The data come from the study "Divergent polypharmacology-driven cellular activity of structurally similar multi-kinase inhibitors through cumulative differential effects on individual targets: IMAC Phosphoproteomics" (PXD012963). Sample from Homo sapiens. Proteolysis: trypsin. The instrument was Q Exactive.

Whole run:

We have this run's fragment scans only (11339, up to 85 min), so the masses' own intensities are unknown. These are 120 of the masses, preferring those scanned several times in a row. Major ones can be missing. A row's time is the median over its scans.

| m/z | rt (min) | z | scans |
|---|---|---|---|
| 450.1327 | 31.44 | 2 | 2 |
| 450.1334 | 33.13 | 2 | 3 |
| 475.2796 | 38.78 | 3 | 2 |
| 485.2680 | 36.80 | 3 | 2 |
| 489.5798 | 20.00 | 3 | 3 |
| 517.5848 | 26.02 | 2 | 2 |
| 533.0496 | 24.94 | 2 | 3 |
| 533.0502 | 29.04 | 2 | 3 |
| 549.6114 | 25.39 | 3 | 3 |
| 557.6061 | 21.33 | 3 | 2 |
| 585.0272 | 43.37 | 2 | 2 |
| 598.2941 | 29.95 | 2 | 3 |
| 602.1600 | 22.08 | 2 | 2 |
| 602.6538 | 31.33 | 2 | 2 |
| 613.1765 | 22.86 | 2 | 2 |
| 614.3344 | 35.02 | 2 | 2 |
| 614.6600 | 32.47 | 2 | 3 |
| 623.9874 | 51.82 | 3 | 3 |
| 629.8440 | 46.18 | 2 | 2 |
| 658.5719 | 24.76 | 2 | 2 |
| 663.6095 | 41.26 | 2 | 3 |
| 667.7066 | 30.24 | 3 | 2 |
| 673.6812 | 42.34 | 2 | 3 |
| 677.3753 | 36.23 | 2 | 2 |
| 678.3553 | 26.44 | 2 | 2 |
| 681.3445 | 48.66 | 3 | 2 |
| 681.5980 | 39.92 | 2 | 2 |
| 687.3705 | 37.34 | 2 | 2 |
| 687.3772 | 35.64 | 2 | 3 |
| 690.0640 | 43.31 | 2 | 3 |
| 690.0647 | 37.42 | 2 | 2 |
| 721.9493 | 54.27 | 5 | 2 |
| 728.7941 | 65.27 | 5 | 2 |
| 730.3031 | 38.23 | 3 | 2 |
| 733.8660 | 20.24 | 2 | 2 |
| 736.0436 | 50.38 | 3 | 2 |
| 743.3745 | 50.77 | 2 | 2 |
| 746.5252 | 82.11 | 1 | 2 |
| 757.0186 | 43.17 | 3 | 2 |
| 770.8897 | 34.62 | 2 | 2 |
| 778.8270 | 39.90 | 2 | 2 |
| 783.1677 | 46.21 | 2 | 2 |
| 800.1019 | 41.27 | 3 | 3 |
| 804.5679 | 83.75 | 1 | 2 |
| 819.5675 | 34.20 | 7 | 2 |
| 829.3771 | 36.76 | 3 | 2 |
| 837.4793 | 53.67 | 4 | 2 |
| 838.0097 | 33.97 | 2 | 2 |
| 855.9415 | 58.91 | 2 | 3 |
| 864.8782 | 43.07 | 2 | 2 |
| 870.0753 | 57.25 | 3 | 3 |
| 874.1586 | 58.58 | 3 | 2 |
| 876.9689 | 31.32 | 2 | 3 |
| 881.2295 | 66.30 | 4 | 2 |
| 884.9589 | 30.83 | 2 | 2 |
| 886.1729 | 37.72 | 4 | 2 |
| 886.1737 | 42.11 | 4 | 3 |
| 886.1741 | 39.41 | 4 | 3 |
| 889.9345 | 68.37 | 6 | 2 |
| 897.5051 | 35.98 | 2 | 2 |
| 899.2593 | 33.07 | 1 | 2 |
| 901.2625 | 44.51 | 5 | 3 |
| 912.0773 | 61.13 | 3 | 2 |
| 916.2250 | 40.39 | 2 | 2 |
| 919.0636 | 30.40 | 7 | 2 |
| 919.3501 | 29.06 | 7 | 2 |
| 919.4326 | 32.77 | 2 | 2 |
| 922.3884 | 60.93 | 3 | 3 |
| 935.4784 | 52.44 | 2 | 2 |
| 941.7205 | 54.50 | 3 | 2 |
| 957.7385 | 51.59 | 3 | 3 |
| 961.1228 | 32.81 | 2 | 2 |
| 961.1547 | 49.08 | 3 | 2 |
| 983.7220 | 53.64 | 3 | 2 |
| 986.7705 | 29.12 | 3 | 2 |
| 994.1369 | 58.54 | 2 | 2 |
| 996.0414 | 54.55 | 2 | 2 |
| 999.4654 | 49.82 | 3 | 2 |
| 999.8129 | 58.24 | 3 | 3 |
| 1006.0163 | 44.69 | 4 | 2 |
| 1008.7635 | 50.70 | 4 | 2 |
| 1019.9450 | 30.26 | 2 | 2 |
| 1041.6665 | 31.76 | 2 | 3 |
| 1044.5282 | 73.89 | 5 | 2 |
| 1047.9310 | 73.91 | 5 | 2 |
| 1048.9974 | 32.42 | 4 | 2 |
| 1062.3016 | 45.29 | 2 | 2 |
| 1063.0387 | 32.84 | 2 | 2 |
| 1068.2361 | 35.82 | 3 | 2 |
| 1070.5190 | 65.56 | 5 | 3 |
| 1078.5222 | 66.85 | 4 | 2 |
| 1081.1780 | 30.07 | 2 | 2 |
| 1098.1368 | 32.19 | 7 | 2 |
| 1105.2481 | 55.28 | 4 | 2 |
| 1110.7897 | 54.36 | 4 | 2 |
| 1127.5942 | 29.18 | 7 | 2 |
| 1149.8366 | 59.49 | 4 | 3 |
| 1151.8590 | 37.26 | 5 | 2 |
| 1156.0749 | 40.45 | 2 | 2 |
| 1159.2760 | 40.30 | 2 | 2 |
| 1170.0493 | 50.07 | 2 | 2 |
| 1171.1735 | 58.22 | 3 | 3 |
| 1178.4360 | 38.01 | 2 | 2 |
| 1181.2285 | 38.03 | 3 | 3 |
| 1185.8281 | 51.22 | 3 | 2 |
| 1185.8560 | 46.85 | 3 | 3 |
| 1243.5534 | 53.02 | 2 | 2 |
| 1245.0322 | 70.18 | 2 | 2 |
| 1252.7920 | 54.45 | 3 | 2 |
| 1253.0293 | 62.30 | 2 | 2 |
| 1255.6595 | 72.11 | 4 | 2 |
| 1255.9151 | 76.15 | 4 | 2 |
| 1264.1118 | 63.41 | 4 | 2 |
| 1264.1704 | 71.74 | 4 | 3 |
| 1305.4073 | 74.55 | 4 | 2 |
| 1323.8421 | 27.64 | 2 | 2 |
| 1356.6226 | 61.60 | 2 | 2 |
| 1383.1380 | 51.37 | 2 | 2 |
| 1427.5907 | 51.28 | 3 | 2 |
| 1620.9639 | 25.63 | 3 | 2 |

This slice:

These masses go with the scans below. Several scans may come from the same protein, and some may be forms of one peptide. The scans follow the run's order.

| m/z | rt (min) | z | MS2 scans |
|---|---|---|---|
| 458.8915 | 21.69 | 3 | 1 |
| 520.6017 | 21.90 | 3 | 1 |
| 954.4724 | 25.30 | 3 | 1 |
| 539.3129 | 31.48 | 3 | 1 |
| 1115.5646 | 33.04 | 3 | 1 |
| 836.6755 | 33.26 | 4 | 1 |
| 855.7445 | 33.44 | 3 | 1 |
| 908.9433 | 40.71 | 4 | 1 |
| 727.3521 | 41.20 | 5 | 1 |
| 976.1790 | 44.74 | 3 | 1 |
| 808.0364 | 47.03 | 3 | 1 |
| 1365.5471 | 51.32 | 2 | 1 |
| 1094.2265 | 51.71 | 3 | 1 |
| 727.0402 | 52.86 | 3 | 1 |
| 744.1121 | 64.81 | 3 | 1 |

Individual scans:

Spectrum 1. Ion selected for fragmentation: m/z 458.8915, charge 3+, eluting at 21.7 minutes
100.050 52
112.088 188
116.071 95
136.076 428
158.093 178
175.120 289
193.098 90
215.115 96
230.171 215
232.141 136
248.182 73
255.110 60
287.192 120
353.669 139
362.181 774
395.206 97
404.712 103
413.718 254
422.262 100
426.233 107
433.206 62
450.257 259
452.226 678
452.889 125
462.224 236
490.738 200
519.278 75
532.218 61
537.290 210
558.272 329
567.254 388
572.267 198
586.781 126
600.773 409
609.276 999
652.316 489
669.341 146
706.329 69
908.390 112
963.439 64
Marked peaks: {"y1": 175.120, "y2": 232.141, "y3": 395.206, "y4": 452.226, "y5": 567.254, "y6++": 362.181, "b1": 287.192, "b2": 450.257, "b3": 537.290, "b4": 652.316, "b5++": 404.712, "b6++": 462.224, "b7++": 490.738, "b8++": 572.267, "y1-NH3": 158.093, "y2-NH3": 215.115, "y6-NH3": 706.329, "y6-NH3++": 353.669, "y8-NH3": 908.390, "b3-H2O": 519.278, "b7-NH3": 963.439, "a2": 422.262, "p-H2O+++": 452.889, "R-NH3 immonium": 112.088, "Y immonium": 136.076, "tag ion": 230.171}
Peptide: [TMT6plex]-GYSDRDGYGR
Certainty: 99%
Competing matches: none close

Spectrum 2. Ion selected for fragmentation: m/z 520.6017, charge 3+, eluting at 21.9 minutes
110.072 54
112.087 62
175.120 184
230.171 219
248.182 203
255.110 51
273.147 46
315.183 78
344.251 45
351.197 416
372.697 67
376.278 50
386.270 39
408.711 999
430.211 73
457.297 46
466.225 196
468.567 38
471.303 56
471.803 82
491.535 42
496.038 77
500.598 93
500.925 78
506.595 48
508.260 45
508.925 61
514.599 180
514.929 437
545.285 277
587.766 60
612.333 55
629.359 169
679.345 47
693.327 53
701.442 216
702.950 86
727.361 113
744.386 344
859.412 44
Marked peaks: {"y1": 175.120, "y4": 545.285, "y4++": 273.147, "y5++": 351.197, "y6++": 408.711, "y7++": 466.225, "y10++": 587.766, "b1": 386.270, "b4": 629.359, "b4++": 315.183, "b5": 744.386, "b5++": 372.697, "b6": 859.412, "b6++": 430.211, "b7++": 508.260, "b4-NH3": 612.333, "b5-NH3": 727.361, "p-H2O+++": 514.599, "p-NH3+++": 514.929, "R-NH3 immonium": 112.087, "tag ion": 230.171}
Peptide: [TMT6plex]-RGADDDRPSWR
Certainty: 99%
Competing matches: none close

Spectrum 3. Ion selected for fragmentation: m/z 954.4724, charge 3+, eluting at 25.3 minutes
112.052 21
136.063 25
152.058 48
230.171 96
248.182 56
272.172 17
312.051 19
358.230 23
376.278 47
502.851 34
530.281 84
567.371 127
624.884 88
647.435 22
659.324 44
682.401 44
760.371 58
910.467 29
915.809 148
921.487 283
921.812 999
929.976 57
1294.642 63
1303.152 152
Marked peaks: {"y1": 376.278, "y4": 647.435, "y5++": 502.851, "y6++": 567.371, "y7++": 624.884, "y8++": 682.401, "b1": 358.230, "b3": 530.281, "b4": 659.324, "b5": 760.371, "p-H3PO4+++": 921.487, "tag ion": 230.171}
Peptide: [TMT6plex]-QGDETPS[Phospho]TNNGSDDEK[TMT6plex]TGLK[TMT6plex] at M+1
Certainty: 35%
Competing matches: [TMT6plex]-QGDETPSTNNGS[Phospho]DDEK[TMT6plex]TGLK[TMT6plex] at M+1, 30%; [TMT6plex]-QGDETPST[Phospho]NNGSDDEK[TMT6plex]TGLK[TMT6plex] at M+1, 15%; [TMT6plex]-QGDETPS[Phospho]TNN[Deamidated]GSDDEK[TMT6plex]TGLK[TMT6plex], 10%

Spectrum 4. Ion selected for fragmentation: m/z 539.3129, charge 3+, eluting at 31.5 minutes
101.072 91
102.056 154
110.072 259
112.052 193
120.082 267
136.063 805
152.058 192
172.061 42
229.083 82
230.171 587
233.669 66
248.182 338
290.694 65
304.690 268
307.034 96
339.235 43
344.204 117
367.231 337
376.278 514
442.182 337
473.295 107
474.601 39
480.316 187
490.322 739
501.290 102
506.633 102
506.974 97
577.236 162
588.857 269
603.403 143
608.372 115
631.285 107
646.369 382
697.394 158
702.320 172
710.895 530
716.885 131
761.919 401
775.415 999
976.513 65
Marked peaks: {"y1": 376.278, "b1": 367.231, "b2": 480.316, "b3": 608.372, "b3++": 304.690, "a1": 339.235, "Q immonium": 101.072, "E immonium": 102.056, "H immonium": 110.072, "F immonium": 120.082, "tag ion": 230.171}
Peptide: [TMT6plex]-HLQEEVFQK[TMT6plex]
Certainty: 85%
Competing matches: none close

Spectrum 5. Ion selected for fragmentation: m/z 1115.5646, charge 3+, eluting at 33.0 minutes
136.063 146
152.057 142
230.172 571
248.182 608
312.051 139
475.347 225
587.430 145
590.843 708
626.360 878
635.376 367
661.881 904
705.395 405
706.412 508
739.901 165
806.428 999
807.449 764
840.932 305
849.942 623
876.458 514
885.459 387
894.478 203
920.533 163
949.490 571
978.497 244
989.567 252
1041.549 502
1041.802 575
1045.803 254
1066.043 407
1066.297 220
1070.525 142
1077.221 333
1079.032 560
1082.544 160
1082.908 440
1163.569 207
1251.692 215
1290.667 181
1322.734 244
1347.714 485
Marked peaks: {"y2": 475.347, "b1": 587.430, "b7++": 590.843, "b8++": 626.360, "b9++": 661.881, "b10++": 705.395, "b12++": 806.428, "b13++": 849.942, "b14++": 885.459, "b15++": 949.490, "b18++": 1079.032, "y7-H2O": 1070.525, "b11-H2O++": 739.901, "b13-H2O++": 840.932, "b14-H2O++": 876.458, "b20-NH3++": 1163.569, "tag ion": 230.172}
Peptide: [+229.1629]-K[+229.1629]GGSYTQAASSDSAQGSDVSLT[+79.9663]AC[+58.0055]K[+229.1629]V at M+1
Certainty: 50%
Competing matches: [+229.1629]-K[+229.1629]GGSYTQAASSDSAQGSDVS[+79.9663]LTAC[+58.0055]K[+229.1629]V at M+1, 35%

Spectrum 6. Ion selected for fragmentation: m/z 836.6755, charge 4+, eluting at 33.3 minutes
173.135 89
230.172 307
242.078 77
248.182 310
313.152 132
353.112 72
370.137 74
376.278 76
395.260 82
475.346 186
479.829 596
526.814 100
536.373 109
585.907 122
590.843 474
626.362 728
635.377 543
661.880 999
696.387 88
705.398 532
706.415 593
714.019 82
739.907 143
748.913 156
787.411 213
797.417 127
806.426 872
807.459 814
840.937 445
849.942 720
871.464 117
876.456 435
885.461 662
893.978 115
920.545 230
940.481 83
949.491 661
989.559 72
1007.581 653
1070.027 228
Marked peaks: {"y2": 475.346, "b6++": 526.814, "b7++": 590.843, "b8++": 626.362, "b9++": 661.880, "b10++": 705.398, "b11++": 748.913, "b12++": 806.426, "b13++": 849.942, "b14++": 885.461, "b15++": 949.491, "b10-H2O++": 696.387, "b11-H2O++": 739.907, "b12-H2O++": 797.417, "b13-H2O++": 840.937, "b14-H2O++": 876.456, "b15-H2O++": 940.481, "b18-H3PO4++": 1070.027, "tag ion": 230.172}
Peptide: [+229.1629]-K[+229.1629]GGSYTQAASSDSAQGS[+79.9663]DVSLTAC[+58.0055]K[+229.1629]V
Certainty: 55%
Competing matches: [+229.1629]-K[+229.1629]GGSYTQAASSDSAQGSDVS[+79.9663]LTAC[+58.0055]K[+229.1629]V, 15%; [+229.1629]-K[+229.1629]GGSYTQAASSDSAQGSDVSLT[+79.9663]AC[+58.0055]K[+229.1629]V, 15%

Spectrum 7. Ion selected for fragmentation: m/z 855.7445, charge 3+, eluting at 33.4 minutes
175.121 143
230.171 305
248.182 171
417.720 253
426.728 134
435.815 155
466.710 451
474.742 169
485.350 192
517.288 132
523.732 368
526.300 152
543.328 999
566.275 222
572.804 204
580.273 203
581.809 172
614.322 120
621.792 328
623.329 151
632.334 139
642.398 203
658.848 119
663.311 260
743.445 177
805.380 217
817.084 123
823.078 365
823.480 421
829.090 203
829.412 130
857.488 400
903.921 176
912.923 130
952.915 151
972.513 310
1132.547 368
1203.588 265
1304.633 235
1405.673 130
Marked peaks: {"y1": 175.121, "y5": 543.328, "y6": 642.398, "y7": 743.445, "y8": 857.488, "y9": 972.513, "b5++": 466.710, "b6++": 523.732, "b7++": 580.273, "y5-NH3": 526.300, "b5-H3PO4++": 417.720, "b6-H3PO4++": 474.742, "b8-H3PO4++": 581.809, "b8-H2O++": 621.792, "b9-H3PO4++": 632.334, "p-H3PO4+++": 823.078, "tag ion": 230.171}
Peptide: [+229.1629]-TRS[+79.9663]YDNLTTAC[+58.0055]DNTVPLASR
Certainty: 45%
Competing matches: [+229.1629]-T[+79.9663]RSYDNLTTAC[+58.0055]DNTVPLASR, 45%

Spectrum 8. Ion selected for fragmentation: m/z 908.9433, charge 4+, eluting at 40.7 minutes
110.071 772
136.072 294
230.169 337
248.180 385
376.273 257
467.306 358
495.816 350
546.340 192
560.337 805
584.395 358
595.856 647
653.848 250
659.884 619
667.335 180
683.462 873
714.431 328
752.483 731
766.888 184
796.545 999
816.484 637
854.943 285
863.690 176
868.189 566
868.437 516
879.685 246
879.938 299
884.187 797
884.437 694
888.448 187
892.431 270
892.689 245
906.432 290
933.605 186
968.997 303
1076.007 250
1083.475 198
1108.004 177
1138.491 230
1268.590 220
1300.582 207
Marked peaks: {"y1": 376.273, "y5": 816.484, "y9++": 667.335, "b4": 584.395, "b5": 683.462, "b6": 796.545, "b7": 933.605, "b7++": 467.306, "b8++": 495.816, "b9++": 560.337, "b10++": 595.856, "b11++": 659.884, "y5-CH4SO": 752.483, "p-H3PO4++++": 884.187, "p-CH4SO++++": 892.689, "H immonium": 110.071, "tag ion": 230.169, "p-H3PO4++++ isotope": 884.437}
Peptide: [+229.1629]-LGLAVIHGEAQC[+58.0055]TELDMDDGRHS[+79.9663]PPM[+15.9949]VK[+229.1629] at M+1
Certainty: 90%
Competing matches: none close

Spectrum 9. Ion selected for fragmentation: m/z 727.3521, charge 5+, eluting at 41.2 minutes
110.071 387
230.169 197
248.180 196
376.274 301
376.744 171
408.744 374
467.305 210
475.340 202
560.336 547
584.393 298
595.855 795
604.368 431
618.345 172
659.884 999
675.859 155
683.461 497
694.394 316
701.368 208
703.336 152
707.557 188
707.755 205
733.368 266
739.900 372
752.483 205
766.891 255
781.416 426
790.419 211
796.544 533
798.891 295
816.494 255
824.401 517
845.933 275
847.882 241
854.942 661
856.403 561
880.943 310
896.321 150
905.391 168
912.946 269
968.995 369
Marked peaks: {"y1": 376.274, "y2": 475.340, "y5++": 408.744, "y12++": 847.882, "y13++": 905.391, "b4": 584.393, "b5": 683.461, "b6": 796.544, "b7++": 467.305, "b9++": 560.336, "b10++": 595.855, "b11++": 659.884, "y3-H2O": 604.368, "y5-CH4SO": 752.483, "y5-CH4SO++": 376.744, "y9-H3PO4++": 618.345, "y10-H3PO4++": 675.859, "y11-H3PO4++": 733.368, "y12-H3PO4++": 798.891, "y13-H3PO4++": 856.403, "y14-H3PO4++": 912.946, "p-H3PO4^5": 707.557, "H immonium": 110.071, "tag ion": 230.169, "p-H3PO4^5 isotope": 707.755}
Peptide: [+229.1629]-LGLAVIHGEAQC[+58.0055]TELDMDDGRHS[+79.9663]PPM[+15.9949]VK[+229.1629] at M+1
Certainty: 90%
Competing matches: none close

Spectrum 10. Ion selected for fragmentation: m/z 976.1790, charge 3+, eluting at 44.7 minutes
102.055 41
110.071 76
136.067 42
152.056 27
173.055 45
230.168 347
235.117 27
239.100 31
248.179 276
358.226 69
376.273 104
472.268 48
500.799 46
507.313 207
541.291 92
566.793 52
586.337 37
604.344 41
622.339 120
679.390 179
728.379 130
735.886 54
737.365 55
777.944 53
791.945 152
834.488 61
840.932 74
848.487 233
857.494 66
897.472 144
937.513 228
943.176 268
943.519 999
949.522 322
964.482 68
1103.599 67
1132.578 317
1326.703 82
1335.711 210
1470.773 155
Marked peaks: {"y1": 376.273, "y2": 507.313, "y3": 622.339, "y4": 737.365, "y6": 964.482, "y8": 1132.578, "y8++": 566.793, "y12": 1470.773, "y12++": 735.886, "b1": 358.226, "b2": 472.268, "b9++": 728.379, "b12++": 840.932, "b13++": 897.472, "b3-H3PO4": 541.291, "b9-H3PO4++": 679.390, "b12-H3PO4++": 791.945, "b13-H3PO4++": 848.487, "b18-H3PO4++": 1103.599, "p-H3PO4+++": 943.176, "tag ion": 230.168}
Peptide: [TMT6plex]-QNS[Phospho]TSLTGK[TMT6plex]PGALPANLDDMK[TMT6plex] at M+1
Certainty: 70%
Competing matches: [TMT6plex]-QNSTS[Phospho]LTGK[TMT6plex]PGALPANLDDMK[TMT6plex] at M+1, 15%; [TMT6plex]-QNST[Phospho]SLTGK[TMT6plex]PGALPANLDDMK[TMT6plex] at M+1, 5%

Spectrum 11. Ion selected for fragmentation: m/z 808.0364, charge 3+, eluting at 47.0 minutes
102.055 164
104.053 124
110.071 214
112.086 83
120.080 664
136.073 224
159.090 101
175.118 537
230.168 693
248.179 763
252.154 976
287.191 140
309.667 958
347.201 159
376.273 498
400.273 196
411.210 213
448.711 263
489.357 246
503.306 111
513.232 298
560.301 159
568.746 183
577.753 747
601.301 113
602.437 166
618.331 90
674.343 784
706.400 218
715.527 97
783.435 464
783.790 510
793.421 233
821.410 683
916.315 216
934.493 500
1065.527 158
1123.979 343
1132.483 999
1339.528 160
Marked peaks: {"y1": 175.118, "y3": 347.201, "y4": 503.306, "y4++": 252.154, "y5": 618.331, "y5++": 309.667, "y7++": 448.711, "y8++": 513.232, "y9++": 577.753, "b1": 287.191, "b2": 400.273, "y5-NH3": 601.301, "y9-H2O++": 568.746, "y11-NH3": 1339.528, "E immonium": 102.055, "M immonium": 104.053, "R-NH3 immonium": 112.086, "F immonium": 120.080, "Y immonium": 136.073, "tag ion": 230.168}
Peptide: [+229.1629]-GLC[+58.0055]NFLMSDEEYDDRTAR
Certainty: 90%
Competing matches: none close

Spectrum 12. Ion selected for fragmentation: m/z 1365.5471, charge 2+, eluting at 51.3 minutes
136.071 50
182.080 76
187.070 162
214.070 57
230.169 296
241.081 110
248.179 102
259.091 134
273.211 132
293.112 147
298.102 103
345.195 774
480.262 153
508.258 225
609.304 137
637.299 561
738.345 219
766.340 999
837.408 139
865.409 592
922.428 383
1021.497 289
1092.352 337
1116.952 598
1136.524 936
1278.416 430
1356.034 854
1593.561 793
Marked peaks: {"y5": 637.299, "b1": 345.195, "b2": 508.258, "b3": 609.304, "a2": 480.262, "p-H2O++": 1356.034, "tag ion": 230.169}
Peptide: [TMT6plex]-DYTYRDYGHS[Phospho]SS[Phospho]RDDYPSR at M+1
Certainty: 10%
Competing matches: [TMT6plex]-DYTYRDYGHS[Phospho]S[Phospho]SRDDYPSR at M+1, 10%; [TMT6plex]-DYTYRDYGHSS[Phospho]S[Phospho]RDDYPSR at M+1, 10%

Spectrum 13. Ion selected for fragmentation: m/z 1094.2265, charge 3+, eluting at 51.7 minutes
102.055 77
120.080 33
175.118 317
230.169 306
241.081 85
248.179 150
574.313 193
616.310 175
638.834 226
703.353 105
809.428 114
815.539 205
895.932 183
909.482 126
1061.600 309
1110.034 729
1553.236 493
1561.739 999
Marked peaks: {"y1": 175.118, "y9++": 574.313, "y10++": 638.834, "y11++": 703.353, "y14++": 895.932, "y17++": 1110.034, "b3": 815.539, "b5": 1061.600, "b9++": 809.428, "E immonium": 102.055, "tag ion": 230.169}
Peptide: [TMT6plex]-IK[TMT6plex]DMDLWEQQEEERITTMQLER at M+1
Certainty: 90%
Competing matches: none close

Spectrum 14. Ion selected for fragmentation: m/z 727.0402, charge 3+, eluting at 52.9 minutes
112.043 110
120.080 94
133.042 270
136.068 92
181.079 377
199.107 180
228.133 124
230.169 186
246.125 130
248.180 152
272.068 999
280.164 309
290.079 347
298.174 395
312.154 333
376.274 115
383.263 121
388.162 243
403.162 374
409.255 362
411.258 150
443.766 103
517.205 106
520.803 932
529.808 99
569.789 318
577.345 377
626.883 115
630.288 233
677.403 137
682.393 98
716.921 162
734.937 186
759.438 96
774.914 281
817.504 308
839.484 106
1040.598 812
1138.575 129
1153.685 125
Marked peaks: {"y5": 817.504, "y5++": 409.255, "y8++": 569.789, "y12++": 774.914, "b10": 1138.575, "y6-H3PO4++": 443.766, "y8-H3PO4": 1040.598, "y8-H3PO4++": 520.803, "y9-H3PO4": 1153.685, "y9-H3PO4++": 577.345, "y10-H3PO4++": 626.883, "y11-H3PO4++": 677.403, "y14-H3PO4++": 839.484, "PT internal": 199.107, "IN internal": 228.133, "PTV-H2O internal": 280.164, "PTV internal": 298.174, "LPTV internal": 411.258, "tag ion": 230.169}
Peptide: [+42.0106]-SC[+58.0055]INLPTVLPGS[+79.9663]PSK[+229.1629]TR
Certainty: 90%
Competing matches: none close

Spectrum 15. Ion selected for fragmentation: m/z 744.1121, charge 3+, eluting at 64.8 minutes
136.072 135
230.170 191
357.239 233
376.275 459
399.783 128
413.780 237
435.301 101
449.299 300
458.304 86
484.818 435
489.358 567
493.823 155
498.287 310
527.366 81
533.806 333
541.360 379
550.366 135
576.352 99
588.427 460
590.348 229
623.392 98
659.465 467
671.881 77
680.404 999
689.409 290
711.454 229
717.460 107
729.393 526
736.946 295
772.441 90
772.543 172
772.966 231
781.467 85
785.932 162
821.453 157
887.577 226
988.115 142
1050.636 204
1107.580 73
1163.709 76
Marked peaks: {"y1": 376.275, "y2": 489.358, "y3": 588.427, "y4": 659.465, "y5": 772.543, "y6": 887.577, "y7": 1050.636, "b5++": 498.287, "b6++": 533.806, "b7++": 590.348, "b8++": 671.881, "b9++": 729.393, "b10++": 785.932, "b11++": 821.453, "y13-H3PO4++": 772.966, "b3-H3PO4++": 357.239, "b4-H3PO4++": 413.780, "b5-H3PO4++": 449.299, "b6-H3PO4++": 484.818, "b7-H3PO4++": 541.360, "b9-H3PO4++": 680.404, "b10-H3PO4++": 736.946, "tag ion": 230.170}
Peptide: [TMT6plex]-K[TMT6plex]GS[Phospho]LAALYDLAVLK[TMT6plex] at M+1
Certainty: 99%
Competing matches: none close

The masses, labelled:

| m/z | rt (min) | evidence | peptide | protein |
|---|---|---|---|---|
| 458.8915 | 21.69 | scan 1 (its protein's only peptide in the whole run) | [TMT6plex]-GYSDRDGYGR | RBMX (rests on one peptide) |
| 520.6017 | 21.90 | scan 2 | [TMT6plex]-RGADDDRPSWR | EIF3A |
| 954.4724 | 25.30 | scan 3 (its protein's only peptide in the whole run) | [TMT6plex]-QGDETPS[Phospho]TNNGSDDEK[TMT6plex]TGLK[TMT6plex] at M+1 (modification uncertain) | RABGAP1 (rests on one peptide) |
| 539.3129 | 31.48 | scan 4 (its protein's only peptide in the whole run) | [TMT6plex]-HLQEEVFQK[TMT6plex] | GSDMC (rests on one peptide) |
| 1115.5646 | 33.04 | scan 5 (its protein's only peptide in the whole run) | [+229.1629]-K[+229.1629]GGSYTQAASSDSAQGSDVSLT[+79.9663]AC[+58.0055]K[+229.1629]V at M+1 (site uncertain) | HLA-A (rests on one peptide) |
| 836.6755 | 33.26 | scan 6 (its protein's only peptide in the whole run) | [+229.1629]-K[+229.1629]GGSYTQAASSDSAQGS[+79.9663]DVSLTAC[+58.0055]K[+229.1629]V (site uncertain) | HLA-A (rests on one peptide) |
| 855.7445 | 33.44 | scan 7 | [+229.1629]-TRS[+79.9663]YDNLTTAC[+58.0055]DNTVPLASR (site uncertain) | MTMR3 |
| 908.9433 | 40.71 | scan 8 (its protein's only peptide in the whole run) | [+229.1629]-LGLAVIHGEAQC[+58.0055]TELDMDDGRHS[+79.9663]PPM[+15.9949]VK[+229.1629] at M+1 | PRPSAP1 (rests on one peptide) |
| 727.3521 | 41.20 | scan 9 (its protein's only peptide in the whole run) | [+229.1629]-LGLAVIHGEAQC[+58.0055]TELDMDDGRHS[+79.9663]PPM[+15.9949]VK[+229.1629] at M+1 | PRPSAP1 (rests on one peptide) |
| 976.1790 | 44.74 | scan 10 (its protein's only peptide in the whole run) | [TMT6plex]-QNS[Phospho]TSLTGK[TMT6plex]PGALPANLDDMK[TMT6plex] at M+1 (site uncertain) | MRTFA (rests on one peptide) |
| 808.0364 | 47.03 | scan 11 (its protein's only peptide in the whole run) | [+229.1629]-GLC[+58.0055]NFLMSDEEYDDRTAR | GTF3C4 (rests on one peptide) |
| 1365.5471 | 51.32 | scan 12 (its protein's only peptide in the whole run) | [TMT6plex]-DYTYRDYGHS[Phospho]SS[Phospho]RDDYPSR at M+1 (only a guess) | RBMX (or a close relative), if the peptide is right (rests on one peptide) |
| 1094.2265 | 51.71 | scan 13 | [TMT6plex]-IK[TMT6plex]DMDLWEQQEEERITTMQLER at M+1 | EIF3A |
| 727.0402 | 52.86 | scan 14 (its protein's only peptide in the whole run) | [+42.0106]-SC[+58.0055]INLPTVLPGS[+79.9663]PSK[+229.1629]TR | TK1 (rests on one peptide) |
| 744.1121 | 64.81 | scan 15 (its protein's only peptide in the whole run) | [TMT6plex]-K[TMT6plex]GS[Phospho]LAALYDLAVLK[TMT6plex] at M+1 | NFRKB (rests on one peptide) |

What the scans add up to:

- Scans 2 and 13: 2 peptides of Eukaryotic translation initiation factor 3 subunit A (EIF3A, Q14152). These scans cover residues 719-740 and 980-990 of its 1382 residues.